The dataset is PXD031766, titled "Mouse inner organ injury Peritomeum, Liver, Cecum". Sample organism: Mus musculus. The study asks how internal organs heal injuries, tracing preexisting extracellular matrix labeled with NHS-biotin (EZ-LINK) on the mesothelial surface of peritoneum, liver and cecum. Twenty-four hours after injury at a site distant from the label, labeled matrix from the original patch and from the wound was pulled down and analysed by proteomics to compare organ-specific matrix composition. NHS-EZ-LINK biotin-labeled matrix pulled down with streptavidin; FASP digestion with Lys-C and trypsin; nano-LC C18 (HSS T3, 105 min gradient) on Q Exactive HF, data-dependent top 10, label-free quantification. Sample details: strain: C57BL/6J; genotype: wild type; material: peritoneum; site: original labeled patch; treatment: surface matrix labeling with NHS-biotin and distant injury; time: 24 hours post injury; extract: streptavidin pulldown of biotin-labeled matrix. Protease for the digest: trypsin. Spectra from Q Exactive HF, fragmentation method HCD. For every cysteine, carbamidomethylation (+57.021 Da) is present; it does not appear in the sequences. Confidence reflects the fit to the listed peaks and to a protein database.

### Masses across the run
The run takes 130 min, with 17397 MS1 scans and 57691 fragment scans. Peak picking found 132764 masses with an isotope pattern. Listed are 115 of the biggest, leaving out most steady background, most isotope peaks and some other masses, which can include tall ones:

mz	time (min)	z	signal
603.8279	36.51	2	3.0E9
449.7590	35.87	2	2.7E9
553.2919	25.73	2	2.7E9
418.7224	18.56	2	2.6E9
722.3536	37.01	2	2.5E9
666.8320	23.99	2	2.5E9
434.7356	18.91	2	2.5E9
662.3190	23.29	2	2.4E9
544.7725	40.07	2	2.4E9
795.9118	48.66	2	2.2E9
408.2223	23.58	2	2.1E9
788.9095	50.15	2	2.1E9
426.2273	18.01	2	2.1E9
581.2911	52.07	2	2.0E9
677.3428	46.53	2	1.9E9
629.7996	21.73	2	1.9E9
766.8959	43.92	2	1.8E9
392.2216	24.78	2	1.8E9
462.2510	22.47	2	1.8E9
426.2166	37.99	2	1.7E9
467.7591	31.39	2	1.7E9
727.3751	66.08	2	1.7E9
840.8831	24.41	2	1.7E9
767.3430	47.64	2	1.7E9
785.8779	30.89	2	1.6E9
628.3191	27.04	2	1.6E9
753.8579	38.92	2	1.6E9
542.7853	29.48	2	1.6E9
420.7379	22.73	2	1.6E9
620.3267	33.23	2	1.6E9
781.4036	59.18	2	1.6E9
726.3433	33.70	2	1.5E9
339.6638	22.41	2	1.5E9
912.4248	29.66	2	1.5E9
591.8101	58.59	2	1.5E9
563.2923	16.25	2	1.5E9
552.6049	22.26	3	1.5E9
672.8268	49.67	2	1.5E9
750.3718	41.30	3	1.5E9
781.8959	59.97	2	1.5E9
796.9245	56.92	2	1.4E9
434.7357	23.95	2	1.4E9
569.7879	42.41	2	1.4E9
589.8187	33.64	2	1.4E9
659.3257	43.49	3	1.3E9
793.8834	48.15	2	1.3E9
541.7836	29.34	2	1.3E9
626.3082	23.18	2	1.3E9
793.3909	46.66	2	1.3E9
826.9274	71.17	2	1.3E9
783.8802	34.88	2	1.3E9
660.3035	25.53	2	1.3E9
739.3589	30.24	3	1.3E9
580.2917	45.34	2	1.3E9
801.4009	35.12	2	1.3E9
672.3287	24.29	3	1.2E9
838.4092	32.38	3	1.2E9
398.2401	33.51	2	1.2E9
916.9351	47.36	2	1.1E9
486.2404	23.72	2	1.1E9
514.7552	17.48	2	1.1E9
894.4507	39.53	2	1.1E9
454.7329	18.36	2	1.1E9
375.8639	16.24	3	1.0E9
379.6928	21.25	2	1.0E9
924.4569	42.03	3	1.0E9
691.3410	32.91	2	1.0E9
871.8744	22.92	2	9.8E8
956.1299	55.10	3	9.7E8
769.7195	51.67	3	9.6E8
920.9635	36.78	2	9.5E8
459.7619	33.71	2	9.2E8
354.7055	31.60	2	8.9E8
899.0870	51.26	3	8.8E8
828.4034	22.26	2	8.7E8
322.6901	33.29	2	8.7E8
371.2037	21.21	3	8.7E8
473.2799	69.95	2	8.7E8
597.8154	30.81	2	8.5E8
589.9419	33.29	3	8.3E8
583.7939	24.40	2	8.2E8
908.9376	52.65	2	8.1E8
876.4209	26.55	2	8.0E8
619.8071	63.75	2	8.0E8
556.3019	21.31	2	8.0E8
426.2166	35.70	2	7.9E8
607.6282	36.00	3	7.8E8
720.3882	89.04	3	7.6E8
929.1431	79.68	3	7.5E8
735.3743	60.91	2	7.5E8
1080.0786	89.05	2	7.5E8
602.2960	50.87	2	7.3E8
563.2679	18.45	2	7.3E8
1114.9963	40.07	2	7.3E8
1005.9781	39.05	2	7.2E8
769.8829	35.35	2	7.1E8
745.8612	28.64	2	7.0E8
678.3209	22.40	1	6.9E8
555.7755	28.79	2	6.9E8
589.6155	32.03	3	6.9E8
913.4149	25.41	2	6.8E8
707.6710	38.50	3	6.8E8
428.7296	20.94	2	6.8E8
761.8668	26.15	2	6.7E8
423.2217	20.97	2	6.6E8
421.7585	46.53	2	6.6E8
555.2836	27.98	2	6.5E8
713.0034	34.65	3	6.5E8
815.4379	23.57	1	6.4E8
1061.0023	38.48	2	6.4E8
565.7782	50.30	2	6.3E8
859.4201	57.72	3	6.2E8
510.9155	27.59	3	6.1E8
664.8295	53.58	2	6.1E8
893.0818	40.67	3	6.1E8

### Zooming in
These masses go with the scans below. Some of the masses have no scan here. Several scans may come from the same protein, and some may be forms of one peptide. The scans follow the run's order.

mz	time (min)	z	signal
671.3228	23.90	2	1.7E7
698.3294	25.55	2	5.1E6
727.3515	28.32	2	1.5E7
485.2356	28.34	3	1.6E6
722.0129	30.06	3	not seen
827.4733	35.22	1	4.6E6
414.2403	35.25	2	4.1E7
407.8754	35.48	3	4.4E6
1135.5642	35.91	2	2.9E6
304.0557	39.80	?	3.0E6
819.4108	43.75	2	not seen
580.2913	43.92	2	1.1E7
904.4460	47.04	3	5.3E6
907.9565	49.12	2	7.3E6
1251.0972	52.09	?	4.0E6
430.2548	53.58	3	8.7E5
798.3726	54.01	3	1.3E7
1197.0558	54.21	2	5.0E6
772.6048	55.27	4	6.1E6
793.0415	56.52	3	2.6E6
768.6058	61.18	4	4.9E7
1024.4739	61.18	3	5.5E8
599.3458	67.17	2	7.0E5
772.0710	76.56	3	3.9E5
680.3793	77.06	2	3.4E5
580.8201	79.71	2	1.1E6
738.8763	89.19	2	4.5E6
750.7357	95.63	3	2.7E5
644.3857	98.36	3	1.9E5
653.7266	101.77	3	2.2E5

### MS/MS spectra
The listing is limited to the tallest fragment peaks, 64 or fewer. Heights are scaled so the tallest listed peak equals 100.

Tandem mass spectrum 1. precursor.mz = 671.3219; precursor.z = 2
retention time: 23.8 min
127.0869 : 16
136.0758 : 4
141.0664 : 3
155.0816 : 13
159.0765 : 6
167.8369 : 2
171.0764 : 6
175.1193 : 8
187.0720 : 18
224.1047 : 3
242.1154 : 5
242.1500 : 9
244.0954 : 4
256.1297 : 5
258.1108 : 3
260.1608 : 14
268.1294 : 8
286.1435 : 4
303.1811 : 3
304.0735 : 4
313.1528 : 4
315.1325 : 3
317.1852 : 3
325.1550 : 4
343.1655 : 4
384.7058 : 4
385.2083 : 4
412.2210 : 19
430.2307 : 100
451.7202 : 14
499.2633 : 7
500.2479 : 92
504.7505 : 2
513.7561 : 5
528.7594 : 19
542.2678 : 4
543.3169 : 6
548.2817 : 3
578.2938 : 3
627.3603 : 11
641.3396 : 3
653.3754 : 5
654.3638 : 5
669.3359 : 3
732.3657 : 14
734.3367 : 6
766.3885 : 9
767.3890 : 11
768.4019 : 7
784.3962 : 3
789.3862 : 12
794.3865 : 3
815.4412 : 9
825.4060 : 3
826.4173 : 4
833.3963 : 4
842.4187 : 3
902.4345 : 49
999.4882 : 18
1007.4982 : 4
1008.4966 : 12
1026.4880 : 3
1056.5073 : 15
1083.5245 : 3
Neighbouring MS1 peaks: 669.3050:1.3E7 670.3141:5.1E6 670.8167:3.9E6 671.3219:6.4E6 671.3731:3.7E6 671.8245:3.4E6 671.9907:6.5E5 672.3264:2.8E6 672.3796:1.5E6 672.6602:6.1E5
Identified fragments:
  175.1193 y1+ +R
  303.1811 y3+ +GA
  548.2817 y6+ +GST
  732.3657 y8+ +PS
  789.3862 y9+ +G
  902.4345 y10+ +P(+15.99)
  451.7202 y10++
  999.4882 y11+ +P
  500.2479 y11++
  1056.5073 y12+ +G
  528.7594 y12++
  578.2938 y13++ +V
  187.0720 b2+ +GE
  286.1435 b3+ +V
  343.1655 b4+ +G
  268.1294 b3-H2O+
  325.1550 b4-H2O+
  159.0765 a2+
  127.0869 int. GP-CO
  155.0816 int. GP
  171.0764 int. P(+15.99)G
  224.1047 int. GPS-H2O
  242.1154 int. GPS
Putative peptide: GEVGPP(+15.99)GPSGSTGAR
Confidence: 90%
Protein: Collagen alpha-1(II) chain (Col2a1, P28481)

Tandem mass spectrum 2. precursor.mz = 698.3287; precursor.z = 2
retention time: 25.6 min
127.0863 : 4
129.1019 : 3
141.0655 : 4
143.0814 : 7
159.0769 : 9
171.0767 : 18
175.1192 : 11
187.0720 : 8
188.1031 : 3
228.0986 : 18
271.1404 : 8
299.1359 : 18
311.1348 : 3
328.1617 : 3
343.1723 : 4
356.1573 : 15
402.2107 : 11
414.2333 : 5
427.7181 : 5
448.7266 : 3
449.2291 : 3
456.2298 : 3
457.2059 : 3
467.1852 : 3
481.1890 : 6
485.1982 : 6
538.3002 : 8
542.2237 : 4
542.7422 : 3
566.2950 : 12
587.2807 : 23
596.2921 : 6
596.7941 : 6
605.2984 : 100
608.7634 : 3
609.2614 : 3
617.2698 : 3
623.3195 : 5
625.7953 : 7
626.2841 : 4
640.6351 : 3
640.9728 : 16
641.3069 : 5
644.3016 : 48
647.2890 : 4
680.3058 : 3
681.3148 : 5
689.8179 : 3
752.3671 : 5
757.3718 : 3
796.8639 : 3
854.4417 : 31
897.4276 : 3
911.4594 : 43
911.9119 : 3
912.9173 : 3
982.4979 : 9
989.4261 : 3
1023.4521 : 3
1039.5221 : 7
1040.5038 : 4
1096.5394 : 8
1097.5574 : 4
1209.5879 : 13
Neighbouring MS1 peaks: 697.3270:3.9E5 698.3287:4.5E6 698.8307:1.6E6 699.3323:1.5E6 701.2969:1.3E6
Identified fragments:
  175.1192 y1+ +R
  587.2807 y5+
  644.3016 y6+ +G
  854.4417 y8+ +PI
  427.7181 y8++
  911.4594 y9+ +G
  456.2298 y9++
  982.4979 y10+ +A
  1039.5221 y11+ +G
  1096.5394 y12+ +G
  1209.5879 y13+ +P(+15.99)
  605.2984 y13++
  187.0720 b2+ +GE
  485.1982 b6+
  542.2237 b7+ +G
  752.3671 b9+ +PI
  343.1723 y3-H2O+
  457.2059 y4-NH3+
  626.2841 y6-H2O+
  596.2921 y13-H2O++
  467.1852 b6-H2O+
  159.0769 a2+
  689.8179 parent-NH3++
  143.0814 int. P(+15.99)G-CO
  171.0767 int. P(+15.99)G
  228.0986 int. P(+15.99)GG
  299.1359 int. P(+15.99)GGA
  356.1573 int. P(+15.99)GGAG
  596.7941 y13-H2O++ 13C
Putative peptide: GEP(+15.99)GGAGPIGP(+15.99)P(+15.99)GER
Confidence: 75%
Other contenders: something else - 25%
Protein: Collagen alpha-1(II) chain (Col2a1, P28481), if the peptide is right

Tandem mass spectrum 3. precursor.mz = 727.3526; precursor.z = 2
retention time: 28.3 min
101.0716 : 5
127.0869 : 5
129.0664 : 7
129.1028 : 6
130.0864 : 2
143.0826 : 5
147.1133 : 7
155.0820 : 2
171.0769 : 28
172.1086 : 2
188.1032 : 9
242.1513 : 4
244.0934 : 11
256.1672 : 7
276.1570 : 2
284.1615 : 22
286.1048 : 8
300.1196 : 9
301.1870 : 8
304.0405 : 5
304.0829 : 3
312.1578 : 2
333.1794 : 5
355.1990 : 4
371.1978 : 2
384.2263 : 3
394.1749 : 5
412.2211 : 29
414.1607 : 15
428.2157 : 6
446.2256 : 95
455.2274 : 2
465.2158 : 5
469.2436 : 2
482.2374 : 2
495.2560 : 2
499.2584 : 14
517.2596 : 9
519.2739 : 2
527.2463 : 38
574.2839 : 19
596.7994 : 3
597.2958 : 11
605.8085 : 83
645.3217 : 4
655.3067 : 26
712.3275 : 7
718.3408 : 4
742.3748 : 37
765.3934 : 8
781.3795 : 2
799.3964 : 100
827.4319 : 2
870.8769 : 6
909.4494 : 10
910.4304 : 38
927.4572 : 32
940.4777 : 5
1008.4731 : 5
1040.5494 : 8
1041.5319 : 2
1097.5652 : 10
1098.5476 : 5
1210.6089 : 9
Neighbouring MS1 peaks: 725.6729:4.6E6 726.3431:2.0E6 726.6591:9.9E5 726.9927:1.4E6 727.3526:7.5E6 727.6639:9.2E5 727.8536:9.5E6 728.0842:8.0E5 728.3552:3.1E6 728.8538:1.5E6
Identified fragments:
  147.1133 y1+ +K
  276.1570 y2+ +E
  333.1794 y3+ +G
  446.2256 y4+ +P(+15.99)
  517.2596 y5+ +A
  574.2839 y6+ +G
  645.3217 y7+ +A
  742.3748 y8+ +P
  799.3964 y9+ +G
  927.4572 y10+ +Q
  1040.5494 y11+ +L
  1097.5652 y12+ +G
  1210.6089 y13+ +P(+15.99)
  605.8085 y13++
  129.0664 b2+ +AG
  244.0934 b3+ +D
  414.1607 b5+ +P(+15.99)G
  527.2463 b6+ +L
  655.3067 b7+ +Q
  712.3275 b8+ +G
  1008.4731 b12+
  129.1028 y1-H2O+
  130.0864 y1-NH3+
  428.2157 y4-H2O+
  781.3795 y9-H2O+
  909.4494 y10-H2O+
  910.4304 y10-NH3+
  455.2274 y10-H2O++
  596.7994 y13-H2O++
  597.2958 y13-NH3++
  101.0716 a2+
  718.3408 parent-H2O++
  127.0869 int. GP-CO
  143.0826 int. P(+15.99)G-CO
  155.0820 int. GP
  171.0769 int. P(+15.99)G
  242.1513 int. LQ
  284.1615 int. P(+15.99)GL
  286.1048 int. GDP(+15.99)
  300.1196 int. P(+15.99)GE
  412.2211 int. P(+15.99)GLQ
  469.2436 int. P(+15.99)GLQG
Putative peptide: AGDP(+15.99)GLQGPAGAP(+15.99)GEK
Confidence: 90%
Protein: Collagen alpha-1(II) chain (Col2a1, P28481)

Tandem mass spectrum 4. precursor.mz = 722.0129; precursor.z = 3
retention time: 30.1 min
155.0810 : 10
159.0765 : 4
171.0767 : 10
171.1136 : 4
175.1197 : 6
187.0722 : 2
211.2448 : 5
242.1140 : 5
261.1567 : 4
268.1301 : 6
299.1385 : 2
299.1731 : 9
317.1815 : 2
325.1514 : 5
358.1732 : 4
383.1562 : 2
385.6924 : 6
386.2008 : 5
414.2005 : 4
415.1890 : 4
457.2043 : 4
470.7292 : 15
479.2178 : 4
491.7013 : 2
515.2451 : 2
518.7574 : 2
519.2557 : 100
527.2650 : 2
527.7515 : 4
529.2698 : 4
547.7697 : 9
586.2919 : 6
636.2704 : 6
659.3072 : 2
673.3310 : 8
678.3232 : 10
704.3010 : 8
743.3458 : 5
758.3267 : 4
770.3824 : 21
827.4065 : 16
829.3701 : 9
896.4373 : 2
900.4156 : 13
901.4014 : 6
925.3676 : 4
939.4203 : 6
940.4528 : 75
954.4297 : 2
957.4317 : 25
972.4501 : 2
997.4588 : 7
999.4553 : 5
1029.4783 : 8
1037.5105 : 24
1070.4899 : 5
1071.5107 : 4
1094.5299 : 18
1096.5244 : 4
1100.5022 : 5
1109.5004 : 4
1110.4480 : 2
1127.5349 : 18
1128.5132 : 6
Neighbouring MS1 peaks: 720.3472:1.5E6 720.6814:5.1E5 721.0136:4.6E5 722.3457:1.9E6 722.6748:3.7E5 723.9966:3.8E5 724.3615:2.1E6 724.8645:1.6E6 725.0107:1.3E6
Identified fragments:
  175.1197 y1+ +R
  529.2698 y5+
  586.2919 y6+ +G
  673.3310 y7+ +S
  827.4065 y9+ +GP
  414.2005 y9++
  940.4528 y10+ +P(+15.99)
  470.7292 y10++
  1037.5105 y11+ +P
  519.2557 y11++
  1094.5299 y12+ +G
  547.7697 y12++
  997.4588 y22++
  171.1136 b2+ +GL
  770.3824 b8+
  385.6924 b8++
  1127.5349 b13+
  415.1890 y4-NH3+
  155.0810 int. GP
  159.0765 int. TG
  171.0767 int. P(+15.99)G
  187.0722 int. GE
  242.1140 int. GPS
  268.1301 int. GPP(+15.99)
  299.1385 int. GPSG
  299.1731 int. P(+15.99)GK
  325.1514 int. GPP(+15.99)G
  358.1732 int. GKDG
Putative peptide: GLP(+15.99)GKDGETGAAGPP(+15.99)GPSGPAGER
Confidence: 25%
Other contenders: something else - 75%
Protein: Collagen alpha-1(II) chain (Col2a1, P28481), if the peptide is right

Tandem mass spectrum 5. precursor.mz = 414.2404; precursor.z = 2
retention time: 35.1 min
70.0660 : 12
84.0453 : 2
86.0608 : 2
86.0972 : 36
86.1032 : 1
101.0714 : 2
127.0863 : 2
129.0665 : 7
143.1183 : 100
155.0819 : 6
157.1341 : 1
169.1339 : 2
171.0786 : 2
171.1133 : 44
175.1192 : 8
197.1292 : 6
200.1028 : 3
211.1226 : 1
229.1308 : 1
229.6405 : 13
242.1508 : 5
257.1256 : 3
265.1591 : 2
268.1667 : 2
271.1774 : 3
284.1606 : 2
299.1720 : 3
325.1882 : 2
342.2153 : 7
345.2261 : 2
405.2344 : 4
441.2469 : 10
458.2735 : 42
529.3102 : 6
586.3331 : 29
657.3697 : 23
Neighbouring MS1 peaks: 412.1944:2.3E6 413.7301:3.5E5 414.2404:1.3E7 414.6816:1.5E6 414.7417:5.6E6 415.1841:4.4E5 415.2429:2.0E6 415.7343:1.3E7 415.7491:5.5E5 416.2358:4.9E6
Identified fragments:
  175.1192 y1+ +R
  345.2261 y3+ +GL
  458.2735 y4+ +P(+15.99)
  229.6405 y4++
  529.3102 y5+ +A
  265.1591 y5++
  586.3331 y6+ +G
  657.3697 y7+ +A
  171.1133 b2+ +GL
  242.1508 b3+ +A
  299.1720 b4+ +G
  271.1774 y2-NH3+
  441.2469 y4-NH3+
  143.1183 a2+
  405.2344 parent-H2O++
  101.0714 int. AG-CO
  129.0665 int. AG
  171.0786 int. P(+15.99)G
  200.1028 int. AGA
  284.1606 int. P(+15.99)GL
  70.0660 P immonium
  86.0972 L/I immonium
Putative peptide: GLAGAP(+15.99)GLR
Confidence: 90%
Protein: Collagen alpha-1(II) chain (Col2a1, P28481)

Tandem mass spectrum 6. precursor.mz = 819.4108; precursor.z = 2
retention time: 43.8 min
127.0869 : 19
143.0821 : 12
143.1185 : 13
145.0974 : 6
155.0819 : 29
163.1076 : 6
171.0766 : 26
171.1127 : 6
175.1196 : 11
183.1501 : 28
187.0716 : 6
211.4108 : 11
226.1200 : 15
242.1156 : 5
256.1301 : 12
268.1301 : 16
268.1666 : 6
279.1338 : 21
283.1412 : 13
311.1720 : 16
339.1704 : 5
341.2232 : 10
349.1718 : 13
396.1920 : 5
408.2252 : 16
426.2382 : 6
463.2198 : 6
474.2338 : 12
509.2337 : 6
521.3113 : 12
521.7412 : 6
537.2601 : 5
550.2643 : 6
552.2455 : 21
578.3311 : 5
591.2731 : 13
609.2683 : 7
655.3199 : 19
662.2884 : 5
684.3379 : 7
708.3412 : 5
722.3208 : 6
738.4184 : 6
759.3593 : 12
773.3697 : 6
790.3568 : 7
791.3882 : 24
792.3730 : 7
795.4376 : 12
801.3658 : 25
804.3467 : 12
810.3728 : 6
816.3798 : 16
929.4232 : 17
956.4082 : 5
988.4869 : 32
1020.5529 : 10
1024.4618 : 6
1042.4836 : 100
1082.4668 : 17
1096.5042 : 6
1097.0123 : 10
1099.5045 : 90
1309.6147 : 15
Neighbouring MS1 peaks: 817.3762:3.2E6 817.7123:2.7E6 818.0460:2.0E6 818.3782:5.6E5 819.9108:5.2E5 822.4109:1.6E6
Identified fragments: none
Putative peptide: no peptide assigned

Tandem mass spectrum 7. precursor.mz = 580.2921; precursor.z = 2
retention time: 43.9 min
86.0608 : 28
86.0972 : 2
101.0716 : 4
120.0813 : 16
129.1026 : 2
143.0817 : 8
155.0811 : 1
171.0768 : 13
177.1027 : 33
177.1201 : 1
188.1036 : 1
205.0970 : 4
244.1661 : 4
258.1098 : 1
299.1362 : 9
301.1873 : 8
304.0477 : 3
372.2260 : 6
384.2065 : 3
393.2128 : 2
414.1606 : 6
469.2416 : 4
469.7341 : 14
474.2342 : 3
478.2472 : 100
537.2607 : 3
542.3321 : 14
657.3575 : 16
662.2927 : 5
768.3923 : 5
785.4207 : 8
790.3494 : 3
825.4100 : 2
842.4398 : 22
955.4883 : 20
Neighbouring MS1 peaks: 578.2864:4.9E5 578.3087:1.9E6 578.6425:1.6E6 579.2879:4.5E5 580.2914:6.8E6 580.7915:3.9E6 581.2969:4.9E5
Identified fragments:
  244.1661 y2+ +PK
  301.1873 y3+ +G
  372.2260 y4+ +A
  542.3321 y6+ +GL
  657.3575 y7+ +D
  785.4207 y8+ +Q
  393.2128 y8++
  842.4398 y9+ +G
  955.4883 y10+ +P(+15.99)
  478.2472 y10++
  205.0970 b2+ +GF
  129.1026 y1-H2O+
  768.3923 y8-NH3+
  384.2065 y8-H2O++
  825.4100 y9-NH3+
  469.2416 y10-H2O++
  469.7341 y10-NH3++
  177.1027 a2+
  143.0817 int. P(+15.99)G-CO
  155.0811 int. GP
  171.0768 int. P(+15.99)G
  299.1362 int. P(+15.99)GQ
  414.1606 int. P(+15.99)GQD
  86.0972 L/I immonium
  101.0716 Q immonium
  120.0813 F immonium
Putative peptide: GFP(+15.99)GQDGLAGPK
Confidence: 90%
Protein: Collagen alpha-1(II) chain (Col2a1, P28481)

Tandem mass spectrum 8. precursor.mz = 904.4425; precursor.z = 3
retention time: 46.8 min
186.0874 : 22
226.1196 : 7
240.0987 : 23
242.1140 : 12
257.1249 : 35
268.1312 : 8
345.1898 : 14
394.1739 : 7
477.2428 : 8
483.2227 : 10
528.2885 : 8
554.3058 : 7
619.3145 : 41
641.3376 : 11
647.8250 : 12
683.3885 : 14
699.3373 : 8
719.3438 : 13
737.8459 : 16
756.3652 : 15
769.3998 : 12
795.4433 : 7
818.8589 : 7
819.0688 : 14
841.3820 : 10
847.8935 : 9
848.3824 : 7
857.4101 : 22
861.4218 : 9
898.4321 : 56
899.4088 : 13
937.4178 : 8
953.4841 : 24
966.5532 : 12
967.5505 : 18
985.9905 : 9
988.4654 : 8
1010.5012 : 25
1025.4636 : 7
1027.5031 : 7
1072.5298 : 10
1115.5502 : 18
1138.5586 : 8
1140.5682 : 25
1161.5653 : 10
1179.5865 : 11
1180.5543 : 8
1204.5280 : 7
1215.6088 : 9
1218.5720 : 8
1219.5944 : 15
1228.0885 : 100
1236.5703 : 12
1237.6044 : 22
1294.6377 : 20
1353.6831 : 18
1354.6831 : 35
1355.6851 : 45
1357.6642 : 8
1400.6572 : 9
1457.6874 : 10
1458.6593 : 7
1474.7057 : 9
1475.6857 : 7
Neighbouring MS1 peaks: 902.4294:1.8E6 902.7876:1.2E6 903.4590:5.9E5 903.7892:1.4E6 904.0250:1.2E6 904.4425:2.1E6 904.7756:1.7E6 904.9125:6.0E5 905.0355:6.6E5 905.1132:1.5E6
Identified fragments:
  345.1898 y3+ +P(+15.99)GR
  699.3373 y7+
  756.3652 y8+ +G
  857.4101 y9+ +T
  1027.5031 y11+ +GL
  1140.5682 y12+ +P(+15.99)
  1237.6044 y13+ +P
  619.3145 y13++
  1294.6377 y14+ +G
  647.8250 y14++
  985.9905 y21++
  1115.5502 y24++ +SGD
  1179.5865 y26++ +GA
  1228.0885 y27++ +P
  819.0688 y27+++
  186.0874 b2+ +QG
  257.1249 b3+ +A
  1474.7057 b17+
  737.8459 b17++
  953.4841 y10-NH3+
  477.2428 y10-NH3++
  1010.5012 y11-NH3+
  1219.5944 y13-H2O+
  240.0987 b3-NH3+
  394.1739 b5-NH3+
  937.4178 b11-NH3+
  1204.5280 b14-NH3+
  1400.6572 b16-NH3+
  1457.6874 b17-NH3+
  898.4321 parent-H2O+++
  226.1196 int. GAP
  268.1312 int. GPP(+15.99)
Putative peptide: QGAPGASGDRGPP(+15.99)GPVGPP(+15.99)GLTGPAGEP(+15.99)GR
Confidence: 35%
Other contenders: something else - 65%
Protein: Collagen alpha-1(II) chain (Col2a1, P28481), if the peptide is right

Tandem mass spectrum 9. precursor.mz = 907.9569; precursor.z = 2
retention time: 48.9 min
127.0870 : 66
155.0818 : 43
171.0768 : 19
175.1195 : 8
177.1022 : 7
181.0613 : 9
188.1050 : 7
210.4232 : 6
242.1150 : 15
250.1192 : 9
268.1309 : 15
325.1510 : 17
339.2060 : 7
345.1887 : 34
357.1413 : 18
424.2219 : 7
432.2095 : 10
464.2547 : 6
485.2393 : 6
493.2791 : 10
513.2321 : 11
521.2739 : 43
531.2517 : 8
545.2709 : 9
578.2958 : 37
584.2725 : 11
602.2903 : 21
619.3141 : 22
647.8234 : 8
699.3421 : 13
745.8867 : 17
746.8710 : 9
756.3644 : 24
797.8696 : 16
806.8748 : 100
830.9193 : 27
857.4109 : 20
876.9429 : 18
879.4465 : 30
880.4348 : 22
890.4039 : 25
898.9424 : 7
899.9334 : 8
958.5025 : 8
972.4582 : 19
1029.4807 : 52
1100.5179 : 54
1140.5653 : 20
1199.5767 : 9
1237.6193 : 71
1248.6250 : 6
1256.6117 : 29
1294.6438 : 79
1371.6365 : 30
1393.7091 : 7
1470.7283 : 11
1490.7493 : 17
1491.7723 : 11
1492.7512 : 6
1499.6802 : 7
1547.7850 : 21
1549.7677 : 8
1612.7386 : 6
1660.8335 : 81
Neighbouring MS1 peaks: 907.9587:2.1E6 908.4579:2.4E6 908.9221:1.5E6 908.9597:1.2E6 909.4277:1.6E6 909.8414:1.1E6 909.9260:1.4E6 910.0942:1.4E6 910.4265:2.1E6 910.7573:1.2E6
Identified fragments:
  175.1195 y1+ +R
  345.1887 y3+ +P(+15.99)G
  531.2517 y5+ +GE
  602.2903 y6+ +A
  699.3421 y7+ +P
  756.3644 y8+ +G
  857.4109 y9+ +T
  1140.5653 y12+ +P(+15.99)GL
  1237.6193 y13+ +P
  619.3141 y13++
  1294.6438 y14+ +G
  647.8234 y14++
  1393.7091 y15+ +V
  1490.7493 y16+ +P
  745.8867 y16++
  1547.7850 y17+ +G
  1660.8335 y18+ +P(+15.99)
  830.9193 y18++
  879.4465 y19++ +P
  155.0818 b2+ +GP
  268.1309 b3+ +P(+15.99)
  325.1510 b4+ +G
  521.2739 b6+ +PV
  578.2958 b7+ +G
  958.5025 b11+
  1470.7283 b17+
  250.1192 b3-H2O+
  127.0870 a2+
  493.2791 a6+
  171.0768 int. P(+15.99)G
  357.1413 int. GEP(+15.99)G
  424.2219 int. P(+15.99)GPVG
  464.2547 int. PP(+15.99)GPV
Putative peptide: GPP(+15.99)GPVGPP(+15.99)GLTGPAGEP(+15.99)GR
Confidence: 75%
Other contenders: something else - 25%
Protein: Collagen alpha-1(II) chain (Col2a1, P28481), if the peptide is right

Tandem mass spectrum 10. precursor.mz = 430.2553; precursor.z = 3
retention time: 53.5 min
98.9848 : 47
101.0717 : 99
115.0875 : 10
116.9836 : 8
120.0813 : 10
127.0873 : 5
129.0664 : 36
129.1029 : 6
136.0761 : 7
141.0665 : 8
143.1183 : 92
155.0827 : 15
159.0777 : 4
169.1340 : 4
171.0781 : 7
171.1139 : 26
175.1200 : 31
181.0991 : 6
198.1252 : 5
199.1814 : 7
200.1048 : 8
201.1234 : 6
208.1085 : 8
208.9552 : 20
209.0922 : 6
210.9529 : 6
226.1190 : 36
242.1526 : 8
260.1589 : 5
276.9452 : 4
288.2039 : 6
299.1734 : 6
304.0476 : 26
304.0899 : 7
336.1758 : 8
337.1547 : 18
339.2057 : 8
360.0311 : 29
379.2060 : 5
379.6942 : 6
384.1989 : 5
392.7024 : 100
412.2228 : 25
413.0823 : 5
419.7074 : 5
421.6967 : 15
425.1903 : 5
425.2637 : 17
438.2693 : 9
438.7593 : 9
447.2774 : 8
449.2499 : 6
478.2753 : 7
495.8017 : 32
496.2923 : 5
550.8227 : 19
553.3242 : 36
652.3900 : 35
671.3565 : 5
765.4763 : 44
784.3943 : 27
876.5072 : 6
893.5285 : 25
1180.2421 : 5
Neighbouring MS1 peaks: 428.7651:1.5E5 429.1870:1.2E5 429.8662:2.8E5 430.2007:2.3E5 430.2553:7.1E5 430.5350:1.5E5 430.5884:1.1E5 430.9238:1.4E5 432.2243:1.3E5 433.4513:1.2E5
Identified fragments:
  175.1200 y1+ +R
  288.2039 y2+ +L
  425.2637 y3+ +H
  553.3242 y4+ +Q
  652.3900 y5+ +V
  765.4763 y6+ +L
  893.5285 y7+ +Q
  447.2774 y7++
  495.8017 y8++ +P
  171.1139 b2+ +GL
  299.1734 b3+ +Q
  876.5072 y7-NH3+
  438.7593 y7-NH3++
  143.1183 a2+
  339.2057 int. LQP
  101.0717 Q immonium
Putative peptide: GLQPQLVQHLR
Confidence: 99%
Protein: Hemicentin-2 (Hmcn2, A2AJ76)

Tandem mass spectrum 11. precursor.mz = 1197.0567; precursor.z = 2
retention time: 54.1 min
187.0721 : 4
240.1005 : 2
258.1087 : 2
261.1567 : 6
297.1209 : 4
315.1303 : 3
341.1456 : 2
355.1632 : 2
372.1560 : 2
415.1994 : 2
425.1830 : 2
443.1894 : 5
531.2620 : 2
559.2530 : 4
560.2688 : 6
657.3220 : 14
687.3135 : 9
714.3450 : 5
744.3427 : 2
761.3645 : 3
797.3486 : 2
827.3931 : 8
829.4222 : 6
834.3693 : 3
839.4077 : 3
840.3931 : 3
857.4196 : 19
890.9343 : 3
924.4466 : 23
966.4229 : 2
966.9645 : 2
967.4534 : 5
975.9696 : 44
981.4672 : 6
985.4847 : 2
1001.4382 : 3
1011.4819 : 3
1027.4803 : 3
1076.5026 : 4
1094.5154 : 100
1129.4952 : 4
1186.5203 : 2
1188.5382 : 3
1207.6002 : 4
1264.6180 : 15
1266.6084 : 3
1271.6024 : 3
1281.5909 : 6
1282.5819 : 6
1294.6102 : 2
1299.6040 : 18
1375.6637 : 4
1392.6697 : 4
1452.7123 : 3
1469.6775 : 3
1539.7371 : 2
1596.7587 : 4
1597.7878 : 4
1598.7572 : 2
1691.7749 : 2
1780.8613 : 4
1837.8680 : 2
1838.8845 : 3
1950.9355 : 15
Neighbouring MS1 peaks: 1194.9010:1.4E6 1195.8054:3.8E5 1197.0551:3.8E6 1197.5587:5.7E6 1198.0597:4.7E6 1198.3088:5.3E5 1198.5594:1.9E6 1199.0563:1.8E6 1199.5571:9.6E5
Identified fragments:
  261.1567 y3+ +GGK
  560.2688 y6+ +P(+15.99)GE
  657.3220 y7+ +P
  714.3450 y8+ +G
  827.3931 y9+ +P(+15.99)
  924.4466 y10+ +P
  981.4672 y11+ +G
  1094.5154 y12+ +P(+15.99)
  1207.6002 y13+ +L
  1264.6180 y14+ +G
  1392.6697 y15+ +Q
  1539.7371 y16+ +F
  1596.7587 y17+ +G
  1780.8613 y19+ +PS
  890.9343 y19++
  1837.8680 y20+ +G
  1950.9355 y21+ +P(+15.99)
  975.9696 y21++
  1011.4819 y22++ +A
  187.0721 b2+ +GE
  315.1303 b3+ +Q
  372.1560 b4+ +G
  443.1894 b5+ +A
  797.3486 b9+
  1001.4382 b11+ +GF
  1129.4952 b12+ +Q
  1186.5203 b13+ +G
  1299.6040 b14+ +L
  1469.6775 b16+ +P(+15.99)G
  1076.5026 y12-H2O+
  1375.6637 y15-NH3+
  761.3645 y16-H2O++
  966.9645 y21-H2O++
  967.4534 y21-NH3++
  297.1209 b3-H2O+
  425.1830 b5-H2O+
  1281.5909 b14-H2O+
  1282.5819 b14-NH3+
  1271.6024 a14+
  1188.5382 parent-NH3++
  240.1005 int. EQ-H2O
  258.1087 int. EQ
  355.1632 int. P(+15.99)GPS
  559.2530 int. P(+15.99)GPSGF
  1838.8845 y20+ 13C
Putative peptide: GEQGAP(+15.99)GPSGFQGLP(+15.99)GPP(+15.99)GPP(+15.99)GEGGK
Confidence: 75%
Other contenders: something else - 25%
Protein: Collagen alpha-1(II) chain (Col2a1, P28481), if the peptide is right

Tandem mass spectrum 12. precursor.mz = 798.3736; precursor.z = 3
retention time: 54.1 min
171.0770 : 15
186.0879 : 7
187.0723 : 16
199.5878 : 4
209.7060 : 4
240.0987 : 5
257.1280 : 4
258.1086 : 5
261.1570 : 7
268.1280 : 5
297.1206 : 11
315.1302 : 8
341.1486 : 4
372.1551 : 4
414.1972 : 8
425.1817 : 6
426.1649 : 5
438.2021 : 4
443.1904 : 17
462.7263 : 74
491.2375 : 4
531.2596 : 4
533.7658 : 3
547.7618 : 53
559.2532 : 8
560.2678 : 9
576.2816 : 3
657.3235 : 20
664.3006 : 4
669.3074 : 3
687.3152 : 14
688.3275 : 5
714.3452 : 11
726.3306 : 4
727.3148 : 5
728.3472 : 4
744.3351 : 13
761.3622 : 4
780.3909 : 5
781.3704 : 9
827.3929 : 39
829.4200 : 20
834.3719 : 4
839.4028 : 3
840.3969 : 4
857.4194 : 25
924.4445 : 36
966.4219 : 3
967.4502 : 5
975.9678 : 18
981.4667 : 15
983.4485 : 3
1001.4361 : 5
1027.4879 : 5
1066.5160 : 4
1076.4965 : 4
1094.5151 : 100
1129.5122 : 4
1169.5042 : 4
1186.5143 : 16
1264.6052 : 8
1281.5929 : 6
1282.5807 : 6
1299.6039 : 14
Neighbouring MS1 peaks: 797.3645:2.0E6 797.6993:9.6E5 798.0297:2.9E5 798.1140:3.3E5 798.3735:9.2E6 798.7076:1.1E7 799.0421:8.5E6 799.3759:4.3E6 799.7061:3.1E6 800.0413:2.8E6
Identified fragments:
  261.1570 y3+ +GGK
  560.2678 y6+ +P(+15.99)GE
  657.3235 y7+ +P
  714.3452 y8+ +G
  827.3929 y9+ +P(+15.99)
  414.1972 y9++
  924.4445 y10+ +P
  462.7263 y10++
  981.4667 y11+ +G
  491.2375 y11++
  1094.5151 y12+ +P(+15.99)
  547.7618 y12++
  975.9678 y21++
  187.0723 b2+ +GE
  315.1302 b3+ +Q
  372.1551 b4+ +G
  443.1904 b5+ +A
  1001.4361 b11+
  1186.5143 b13+ +QG
  1299.6039 b14+ +L
  1076.4965 y12-H2O+
  688.3275 y15-NH3++
  967.4502 y21-NH3++
  297.1206 b3-H2O+
  425.1817 b5-H2O+
  426.1649 b5-NH3+
  1281.5929 b14-H2O+
  1282.5807 b14-NH3+
  171.0770 int. P(+15.99)G
  186.0879 int. QG
  240.0987 int. EQ-H2O
  257.1280 int. QGA
  258.1086 int. EQ
  268.1280 int. P(+15.99)GP
  438.2021 int. P(+15.99)GPP(+15.99)G
  559.2532 int. P(+15.99)GPSGF
Putative peptide: GEQGAP(+15.99)GPSGFQGLP(+15.99)GPP(+15.99)GPP(+15.99)GEGGK
Confidence: 65%
Other contenders: something else - 35%
Protein: Collagen alpha-1(II) chain (Col2a1, P28481), if the peptide is right

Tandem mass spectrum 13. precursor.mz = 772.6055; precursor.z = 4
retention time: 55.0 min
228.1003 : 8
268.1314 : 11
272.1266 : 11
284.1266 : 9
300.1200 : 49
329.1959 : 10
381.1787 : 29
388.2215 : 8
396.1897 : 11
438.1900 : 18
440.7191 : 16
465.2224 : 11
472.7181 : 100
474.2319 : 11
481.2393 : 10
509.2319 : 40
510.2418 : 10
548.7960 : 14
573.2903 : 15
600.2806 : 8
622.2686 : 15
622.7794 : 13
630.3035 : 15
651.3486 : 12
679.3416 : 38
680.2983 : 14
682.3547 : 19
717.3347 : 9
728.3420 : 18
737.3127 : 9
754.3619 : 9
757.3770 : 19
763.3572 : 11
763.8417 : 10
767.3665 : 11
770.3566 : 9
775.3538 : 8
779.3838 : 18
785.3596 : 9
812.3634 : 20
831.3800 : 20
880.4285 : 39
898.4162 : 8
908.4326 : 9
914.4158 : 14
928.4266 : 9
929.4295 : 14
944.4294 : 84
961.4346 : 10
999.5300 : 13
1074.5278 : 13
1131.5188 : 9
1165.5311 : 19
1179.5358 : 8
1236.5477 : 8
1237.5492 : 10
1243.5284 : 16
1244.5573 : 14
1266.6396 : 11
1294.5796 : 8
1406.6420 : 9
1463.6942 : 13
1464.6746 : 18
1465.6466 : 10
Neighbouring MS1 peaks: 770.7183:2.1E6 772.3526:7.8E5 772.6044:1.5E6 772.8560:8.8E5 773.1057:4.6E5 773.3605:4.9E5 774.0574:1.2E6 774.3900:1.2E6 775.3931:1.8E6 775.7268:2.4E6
Identified fragments: none
Putative peptide: unknown

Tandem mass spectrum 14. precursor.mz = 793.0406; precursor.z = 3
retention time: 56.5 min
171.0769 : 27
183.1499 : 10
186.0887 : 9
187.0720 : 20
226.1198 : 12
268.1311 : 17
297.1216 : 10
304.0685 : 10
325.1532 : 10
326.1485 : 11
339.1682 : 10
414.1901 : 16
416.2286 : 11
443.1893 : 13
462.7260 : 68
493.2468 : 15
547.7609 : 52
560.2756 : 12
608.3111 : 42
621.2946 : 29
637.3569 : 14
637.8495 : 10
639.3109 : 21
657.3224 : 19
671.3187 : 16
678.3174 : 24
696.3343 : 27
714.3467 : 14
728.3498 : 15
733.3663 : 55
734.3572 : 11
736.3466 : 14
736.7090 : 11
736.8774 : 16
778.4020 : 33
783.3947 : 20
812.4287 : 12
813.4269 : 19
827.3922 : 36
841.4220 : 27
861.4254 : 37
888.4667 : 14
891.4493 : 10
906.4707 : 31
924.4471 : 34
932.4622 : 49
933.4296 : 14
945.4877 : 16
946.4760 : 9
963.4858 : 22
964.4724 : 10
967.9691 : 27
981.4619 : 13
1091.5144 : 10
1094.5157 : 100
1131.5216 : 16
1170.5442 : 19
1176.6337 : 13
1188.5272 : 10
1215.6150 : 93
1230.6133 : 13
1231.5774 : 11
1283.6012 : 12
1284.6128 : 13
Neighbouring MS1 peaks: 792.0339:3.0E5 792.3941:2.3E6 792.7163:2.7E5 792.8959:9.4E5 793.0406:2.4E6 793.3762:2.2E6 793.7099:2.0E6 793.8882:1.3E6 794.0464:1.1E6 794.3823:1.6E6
Identified fragments:
  657.3224 y7+
  714.3467 y8+ +G
  827.3922 y9+ +P(+15.99)
  924.4471 y10+ +P
  462.7260 y10++
  981.4619 y11+ +G
  1094.5157 y12+ +P(+15.99)
  547.7609 y12++
  967.9691 y21++
  187.0720 b2+ +GE
  443.1893 b5+ +QGA
  1283.6012 b14+
  639.3109 y7-H2O+
  696.3343 y8-H2O+
  297.1216 b3-H2O+
  226.1198 int. GAP
  268.1311 int. P(+15.99)GP
  325.1532 int. GPP(+15.99)G
  339.1682 int. PGPS
  1284.6128 b14+ 13C
Putative peptide: GEQGAPGPSGFQGLP(+15.99)GPP(+15.99)GPP(+15.99)GEGGK
Confidence: 40%
Other contenders: something else - 60%
Protein: Collagen alpha-1(II) chain (Col2a1, P28481), if the peptide is right

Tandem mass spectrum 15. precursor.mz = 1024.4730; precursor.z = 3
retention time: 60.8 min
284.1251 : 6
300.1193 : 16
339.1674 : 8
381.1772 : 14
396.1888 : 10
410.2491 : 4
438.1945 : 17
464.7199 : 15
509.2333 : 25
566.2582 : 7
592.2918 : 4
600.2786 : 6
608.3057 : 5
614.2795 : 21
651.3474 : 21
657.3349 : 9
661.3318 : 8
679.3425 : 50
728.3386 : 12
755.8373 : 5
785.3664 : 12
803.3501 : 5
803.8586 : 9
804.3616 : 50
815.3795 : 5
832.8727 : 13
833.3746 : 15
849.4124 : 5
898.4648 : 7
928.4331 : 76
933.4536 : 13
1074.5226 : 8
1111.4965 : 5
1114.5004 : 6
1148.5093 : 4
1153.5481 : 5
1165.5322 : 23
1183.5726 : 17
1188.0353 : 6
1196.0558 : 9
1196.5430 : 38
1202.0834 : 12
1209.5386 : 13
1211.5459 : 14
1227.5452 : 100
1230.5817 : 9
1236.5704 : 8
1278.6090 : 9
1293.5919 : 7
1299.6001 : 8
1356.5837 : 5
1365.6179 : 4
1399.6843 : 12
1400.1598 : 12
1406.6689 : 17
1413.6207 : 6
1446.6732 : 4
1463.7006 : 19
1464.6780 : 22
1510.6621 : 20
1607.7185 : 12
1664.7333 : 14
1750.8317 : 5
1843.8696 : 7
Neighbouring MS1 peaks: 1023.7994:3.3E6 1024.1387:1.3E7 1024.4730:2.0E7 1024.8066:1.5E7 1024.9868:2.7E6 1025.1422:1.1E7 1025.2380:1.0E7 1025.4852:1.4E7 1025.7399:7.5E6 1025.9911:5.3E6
Identified fragments: none
Putative peptide: no peptide assigned

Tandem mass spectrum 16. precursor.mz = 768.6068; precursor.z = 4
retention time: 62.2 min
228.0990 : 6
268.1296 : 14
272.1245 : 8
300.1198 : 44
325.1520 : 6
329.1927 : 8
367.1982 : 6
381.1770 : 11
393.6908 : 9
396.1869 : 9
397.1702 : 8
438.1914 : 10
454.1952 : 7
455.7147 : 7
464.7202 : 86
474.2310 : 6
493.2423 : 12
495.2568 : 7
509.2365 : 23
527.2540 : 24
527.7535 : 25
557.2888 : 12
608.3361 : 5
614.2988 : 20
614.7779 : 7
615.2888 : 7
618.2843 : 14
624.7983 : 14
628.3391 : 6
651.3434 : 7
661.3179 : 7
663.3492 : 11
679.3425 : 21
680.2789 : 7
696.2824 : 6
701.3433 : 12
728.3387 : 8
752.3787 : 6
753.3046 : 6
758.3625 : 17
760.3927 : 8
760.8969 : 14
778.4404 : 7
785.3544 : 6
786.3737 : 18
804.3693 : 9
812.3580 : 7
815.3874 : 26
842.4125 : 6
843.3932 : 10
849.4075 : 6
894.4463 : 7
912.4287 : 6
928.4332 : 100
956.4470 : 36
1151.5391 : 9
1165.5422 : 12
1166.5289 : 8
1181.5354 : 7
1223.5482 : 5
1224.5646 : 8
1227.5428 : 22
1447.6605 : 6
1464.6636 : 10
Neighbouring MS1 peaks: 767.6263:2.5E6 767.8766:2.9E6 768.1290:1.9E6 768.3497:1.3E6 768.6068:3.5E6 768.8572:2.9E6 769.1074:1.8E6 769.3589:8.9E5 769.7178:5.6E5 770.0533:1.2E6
Identified fragments: none
Putative peptide: unassigned

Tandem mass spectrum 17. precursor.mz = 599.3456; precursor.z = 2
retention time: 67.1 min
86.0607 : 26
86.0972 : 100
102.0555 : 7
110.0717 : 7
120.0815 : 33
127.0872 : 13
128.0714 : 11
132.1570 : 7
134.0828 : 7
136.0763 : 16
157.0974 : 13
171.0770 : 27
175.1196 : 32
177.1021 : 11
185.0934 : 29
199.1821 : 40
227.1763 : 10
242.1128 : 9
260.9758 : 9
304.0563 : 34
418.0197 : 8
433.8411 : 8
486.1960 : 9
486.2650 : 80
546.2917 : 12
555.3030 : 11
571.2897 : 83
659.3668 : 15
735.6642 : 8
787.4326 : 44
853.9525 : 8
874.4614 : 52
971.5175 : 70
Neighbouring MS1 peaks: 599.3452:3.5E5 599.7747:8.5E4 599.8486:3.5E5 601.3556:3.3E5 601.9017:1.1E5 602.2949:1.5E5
Identified fragments:
  175.1196 y1+ +R
  546.2917 y4+ +EIE
  659.3668 y5+ +L
  787.4326 y7+ +GA
  874.4614 y8+ +S
  971.5175 y9+ +P
  486.2650 y9++
  227.1763 b2+ +IL
  199.1821 a2+
  157.0974 int. PS-CO
  185.0934 int. PS
  242.1128 int. PSG
  86.0972 L/I immonium
  102.0555 E immonium
Putative peptide: ILPSGALEIER
Confidence: 99%
Protein: Hemicentin-2 (Hmcn2, A2AJ76)

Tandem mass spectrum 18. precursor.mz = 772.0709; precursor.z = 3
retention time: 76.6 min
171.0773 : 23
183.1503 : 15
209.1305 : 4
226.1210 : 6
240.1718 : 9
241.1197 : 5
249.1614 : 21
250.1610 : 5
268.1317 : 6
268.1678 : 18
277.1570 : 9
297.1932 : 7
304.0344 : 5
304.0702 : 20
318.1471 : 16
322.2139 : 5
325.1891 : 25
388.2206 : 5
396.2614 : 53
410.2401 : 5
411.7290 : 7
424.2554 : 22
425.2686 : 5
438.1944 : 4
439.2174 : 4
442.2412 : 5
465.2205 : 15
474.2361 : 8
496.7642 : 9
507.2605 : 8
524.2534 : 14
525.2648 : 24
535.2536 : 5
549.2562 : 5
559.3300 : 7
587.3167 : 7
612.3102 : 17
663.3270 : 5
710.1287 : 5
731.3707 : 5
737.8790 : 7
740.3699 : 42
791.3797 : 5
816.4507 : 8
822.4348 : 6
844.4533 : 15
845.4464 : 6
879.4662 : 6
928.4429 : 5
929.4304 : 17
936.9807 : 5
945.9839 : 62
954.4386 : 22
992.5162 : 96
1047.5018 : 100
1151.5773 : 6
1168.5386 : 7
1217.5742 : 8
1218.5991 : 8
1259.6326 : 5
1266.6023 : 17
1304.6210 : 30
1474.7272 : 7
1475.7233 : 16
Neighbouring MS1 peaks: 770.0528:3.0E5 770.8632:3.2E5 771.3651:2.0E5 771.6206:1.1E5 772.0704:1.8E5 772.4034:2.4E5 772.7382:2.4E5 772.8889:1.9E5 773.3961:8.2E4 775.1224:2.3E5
Identified fragments:
  442.2412 y4+
  740.3699 y7+ +P(+15.99)GQ
  439.2174 y8++ +H
  1047.5018 y10+ +P(+15.99)G
  524.2534 y10++
  1304.6210 y13+ +SGI
  1474.7272 y15+ +GI
  737.8790 y15++
  945.9839 y19++
  268.1678 b3+ +GPI
  325.1891 b4+ +G
  424.2554 b5+ +V
  844.4533 b18++
  936.9807 b20++ +GQ
  822.4348 b9-H2O+
  879.4662 b10-H2O+
  240.1718 a3+
  297.1932 a4+
  396.2614 a5+
  268.1317 int. P(+15.99)GP
  318.1471 int. P(+15.99)GF
  474.2361 int. P(+15.99)GFVG
  587.3167 int. P(+15.99)GFVGI
Putative peptide: GPIGVP(+15.99)GFVGISGIP(+15.99)GHP(+15.99)GQP(+15.99)GPR
Confidence: 35%
Other contenders: something else - 65%
Protein: Type IV collagen alpha 6 chain (Col4a6, Q9ESQ1), if the peptide is right

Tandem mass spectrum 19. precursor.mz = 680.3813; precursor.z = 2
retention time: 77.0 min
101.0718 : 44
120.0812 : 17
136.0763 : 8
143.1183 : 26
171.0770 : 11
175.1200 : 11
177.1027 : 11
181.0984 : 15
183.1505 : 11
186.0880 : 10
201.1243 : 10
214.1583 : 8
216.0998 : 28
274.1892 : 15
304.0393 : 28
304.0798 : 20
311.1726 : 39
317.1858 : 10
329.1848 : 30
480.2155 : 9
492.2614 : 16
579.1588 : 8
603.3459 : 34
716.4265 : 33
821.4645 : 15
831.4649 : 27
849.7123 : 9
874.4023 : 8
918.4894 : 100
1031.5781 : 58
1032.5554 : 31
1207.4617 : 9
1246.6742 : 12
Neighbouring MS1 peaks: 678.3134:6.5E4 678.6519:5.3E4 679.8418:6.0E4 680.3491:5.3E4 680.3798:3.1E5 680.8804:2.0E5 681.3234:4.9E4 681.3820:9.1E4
Identified fragments:
  175.1200 y1+ +R
  274.1892 y2+ +V
  603.3459 y5+ +SLE
  716.4265 y6+ +L
  831.4649 y7+ +D
  918.4894 y8+ +S
  1031.5781 y9+ +L
  1246.6742 y11+ +SQ
  201.1243 b2+ +IS
  329.1848 b3+ +Q
  311.1726 b3-H2O+
  216.0998 int. SQ
  101.0718 Q immonium
Putative peptide: ISQLSDLSLEVR
Confidence: 99%
Protein: Hemicentin-2 (Hmcn2, A2AJ76)

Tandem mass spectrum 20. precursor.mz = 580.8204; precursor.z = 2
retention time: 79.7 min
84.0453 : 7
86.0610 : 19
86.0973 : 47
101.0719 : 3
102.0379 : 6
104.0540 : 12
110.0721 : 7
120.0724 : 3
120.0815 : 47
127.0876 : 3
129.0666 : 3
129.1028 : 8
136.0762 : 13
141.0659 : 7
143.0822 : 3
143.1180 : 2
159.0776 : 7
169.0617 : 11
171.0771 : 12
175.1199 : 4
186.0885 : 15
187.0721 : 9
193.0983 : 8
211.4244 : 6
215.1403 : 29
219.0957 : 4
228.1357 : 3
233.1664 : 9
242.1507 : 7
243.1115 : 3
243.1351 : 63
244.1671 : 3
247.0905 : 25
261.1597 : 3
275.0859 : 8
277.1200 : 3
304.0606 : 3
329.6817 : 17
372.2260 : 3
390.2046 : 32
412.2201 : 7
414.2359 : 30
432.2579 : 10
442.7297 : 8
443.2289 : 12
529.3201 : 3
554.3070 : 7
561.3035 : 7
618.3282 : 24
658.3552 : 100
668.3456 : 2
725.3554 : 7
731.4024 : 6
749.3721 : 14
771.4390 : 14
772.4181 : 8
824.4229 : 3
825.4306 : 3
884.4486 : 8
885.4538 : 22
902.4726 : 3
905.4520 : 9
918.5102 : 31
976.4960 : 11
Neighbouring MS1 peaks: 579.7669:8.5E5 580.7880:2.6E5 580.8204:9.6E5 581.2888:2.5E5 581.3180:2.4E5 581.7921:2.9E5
Identified fragments:
  175.1199 y1+ +R
  432.2579 y4+ +GSL
  561.3035 y5+ +E
  658.3552 y6+ +P
  329.6817 y6++
  771.4390 y7+ +L
  918.5102 y8+ +F
  243.1351 b2+ +LE
  390.2046 b3+ +F
  215.1403 a2+
  159.0776 int. EG-CO
  169.0617 int. EG-H2O
  187.0721 int. EG
  233.1664 int. FL-CO
  261.1597 int. FL
  277.1200 int. EF
  84.0453 E-H2O immonium
  86.0973 L/I immonium
  120.0815 F immonium
Putative peptide: LEFLPEGSLR
Confidence: 99%
Protein: Hemicentin-2 (Hmcn2, A2AJ76)

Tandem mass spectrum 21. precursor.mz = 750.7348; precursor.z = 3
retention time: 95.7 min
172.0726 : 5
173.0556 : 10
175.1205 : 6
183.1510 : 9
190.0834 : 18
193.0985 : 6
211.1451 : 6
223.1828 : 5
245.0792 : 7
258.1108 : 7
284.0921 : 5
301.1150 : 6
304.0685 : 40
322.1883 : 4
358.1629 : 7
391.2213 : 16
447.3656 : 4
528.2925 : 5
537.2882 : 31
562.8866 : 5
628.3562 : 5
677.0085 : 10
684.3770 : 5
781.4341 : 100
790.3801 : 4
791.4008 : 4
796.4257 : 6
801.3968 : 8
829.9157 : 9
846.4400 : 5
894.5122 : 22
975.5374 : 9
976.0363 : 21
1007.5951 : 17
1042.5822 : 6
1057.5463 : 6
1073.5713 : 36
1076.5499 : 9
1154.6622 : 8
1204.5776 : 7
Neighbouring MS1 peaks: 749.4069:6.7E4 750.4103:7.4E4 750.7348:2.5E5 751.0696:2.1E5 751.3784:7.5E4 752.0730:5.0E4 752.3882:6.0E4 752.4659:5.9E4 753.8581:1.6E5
Identified fragments:
  175.1205 y1+ +R
  684.3770 y6+
  781.4341 y7+ +P
  391.2213 y7++
  894.5122 y8+ +L
  1007.5951 y9+ +L
  1154.6622 y10+ +F
  975.5374 y18++
  173.0556 b2+ +DG
  301.1150 b3+ +Q
  284.0921 b3-NH3+
  211.1451 int. PL
  976.0363 y18++ 13C
Putative peptide: DGQPLSLGQEAFLLPGTHTLR
Confidence: 90%
Protein: Hemicentin-2 (Hmcn2, A2AJ76)

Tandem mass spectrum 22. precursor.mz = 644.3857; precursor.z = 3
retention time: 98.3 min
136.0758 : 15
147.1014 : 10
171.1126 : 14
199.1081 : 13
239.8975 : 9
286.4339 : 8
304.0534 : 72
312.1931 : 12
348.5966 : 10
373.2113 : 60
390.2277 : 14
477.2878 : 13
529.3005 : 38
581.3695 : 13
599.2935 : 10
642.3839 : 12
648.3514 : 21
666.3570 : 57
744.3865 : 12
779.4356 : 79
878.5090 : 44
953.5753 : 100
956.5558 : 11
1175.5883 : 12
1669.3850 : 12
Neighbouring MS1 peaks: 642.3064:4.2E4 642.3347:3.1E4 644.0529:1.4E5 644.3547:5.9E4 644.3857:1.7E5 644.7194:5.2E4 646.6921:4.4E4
Identified fragments:
  373.2113 y3+ +PEK
  529.3005 y5+ +GV
  642.3839 y6+ +L
  953.5753 y9+ +PTI
  477.2878 y9++
  666.3570 b6+
  779.4356 b7+ +L
  390.2277 b7++
  878.5090 b8+ +V
  648.3514 b6-H2O+
  171.1126 int. LG
  199.1081 int. PT
  312.1931 int. PTI
  581.3695 int. PTILGV
Putative peptide: HTQLSVLVVPTILGVPEK selected as M+1
Confidence: 90%
Protein: Hemicentin-2 (Hmcn2, A2AJ76)

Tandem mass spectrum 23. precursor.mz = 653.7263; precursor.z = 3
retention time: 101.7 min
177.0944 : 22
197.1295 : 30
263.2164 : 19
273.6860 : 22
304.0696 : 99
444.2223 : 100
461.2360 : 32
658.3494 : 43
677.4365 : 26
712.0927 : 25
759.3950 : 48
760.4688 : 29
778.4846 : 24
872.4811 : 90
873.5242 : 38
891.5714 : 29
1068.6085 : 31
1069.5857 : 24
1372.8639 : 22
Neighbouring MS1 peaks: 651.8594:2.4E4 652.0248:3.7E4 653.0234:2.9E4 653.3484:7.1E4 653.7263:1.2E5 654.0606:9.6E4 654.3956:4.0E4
Identified fragments:
  444.2223 y4+
  658.3494 y6+ +TL
  759.3950 y7+ +T
  872.4811 y8+ +L
  1068.6085 y10+ +PV
  677.4365 b6+
  778.4846 b7+ +T
  891.5714 b8+ +L
  760.4688 b7-H2O+
  197.1295 int. PV
Putative peptide: VHLTILTLPVLTTLPGDR
Confidence: 90%
Protein: Hemicentin-2 (Hmcn2, A2AJ76)

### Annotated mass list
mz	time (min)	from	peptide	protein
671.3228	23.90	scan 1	GEVGPP(+15.99)GPSGSTGAR	Col2a1
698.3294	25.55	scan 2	GEP(+15.99)GGAGPIGP(+15.99)P(+15.99)GER (uncertain)	Col2a1, if the peptide is right
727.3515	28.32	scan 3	AGDP(+15.99)GLQGPAGAP(+15.99)GEK	Col2a1
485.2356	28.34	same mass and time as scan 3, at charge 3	AGDP(+15.99)GLQGPAGAP(+15.99)GEK	Col2a1
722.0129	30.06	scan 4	GLP(+15.99)GKDGETGAAGPP(+15.99)GPSGPAGER (only a guess)	Col2a1, if the peptide is right
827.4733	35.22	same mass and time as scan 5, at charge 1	GLAGAP(+15.99)GLR	Col2a1
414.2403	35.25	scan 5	GLAGAP(+15.99)GLR	Col2a1
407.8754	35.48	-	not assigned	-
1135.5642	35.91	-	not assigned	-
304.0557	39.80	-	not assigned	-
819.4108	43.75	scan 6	not assigned	-
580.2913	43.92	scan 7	GFP(+15.99)GQDGLAGPK	Col2a1
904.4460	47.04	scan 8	QGAPGASGDRGPP(+15.99)GPVGPP(+15.99)GLTGPAGEP(+15.99)GR (only a guess)	Col2a1, if the peptide is right
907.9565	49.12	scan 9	GPP(+15.99)GPVGPP(+15.99)GLTGPAGEP(+15.99)GR (uncertain)	Col2a1, if the peptide is right
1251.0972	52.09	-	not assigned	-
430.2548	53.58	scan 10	GLQPQLVQHLR	Hmcn2
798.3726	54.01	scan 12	GEQGAP(+15.99)GPSGFQGLP(+15.99)GPP(+15.99)GPP(+15.99)GEGGK (uncertain)	Col2a1, if the peptide is right
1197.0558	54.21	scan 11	GEQGAP(+15.99)GPSGFQGLP(+15.99)GPP(+15.99)GPP(+15.99)GEGGK (uncertain)	Col2a1, if the peptide is right
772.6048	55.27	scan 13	not assigned	-
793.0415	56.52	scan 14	GEQGAPGPSGFQGLP(+15.99)GPP(+15.99)GPP(+15.99)GEGGK (only a guess)	Col2a1, if the peptide is right
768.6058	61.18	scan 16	not assigned	-
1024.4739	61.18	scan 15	not assigned	-
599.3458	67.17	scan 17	ILPSGALEIER	Hmcn2
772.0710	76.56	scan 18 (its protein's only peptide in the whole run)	GPIGVP(+15.99)GFVGISGIP(+15.99)GHP(+15.99)GQP(+15.99)GPR (only a guess)	Col4a6, if the peptide is right (rests on one peptide)
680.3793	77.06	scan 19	ISQLSDLSLEVR	Hmcn2
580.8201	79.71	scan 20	LEFLPEGSLR	Hmcn2
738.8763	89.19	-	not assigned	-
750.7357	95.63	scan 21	DGQPLSLGQEAFLLPGTHTLR	Hmcn2
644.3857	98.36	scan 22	HTQLSVLVVPTILGVPEK selected as M+1	Hmcn2
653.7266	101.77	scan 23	VHLTILTLPVLTTLPGDR	Hmcn2

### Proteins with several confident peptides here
- Scans 1, 3, 5 and 7: 4 peptides of Collagen alpha-1(II) chain (Col2a1, P28481). These scans cover residues 516-527, 621-629, 804-818 and 941-956 of its 1487 residues. Scans 2, 4, 8, 9, 11, 12 and 14 may belong here too.
- Scans 10, 17, 19, 20, 21, 22 and 23: 7 peptides of Hemicentin-2 (Hmcn2, A2AJ76). These scans cover residues 565-576, 2562-2579, 3008-3028, 3754-3763, 3940-3950, 4155-4172 and 4611-4621 of its 5100 residues.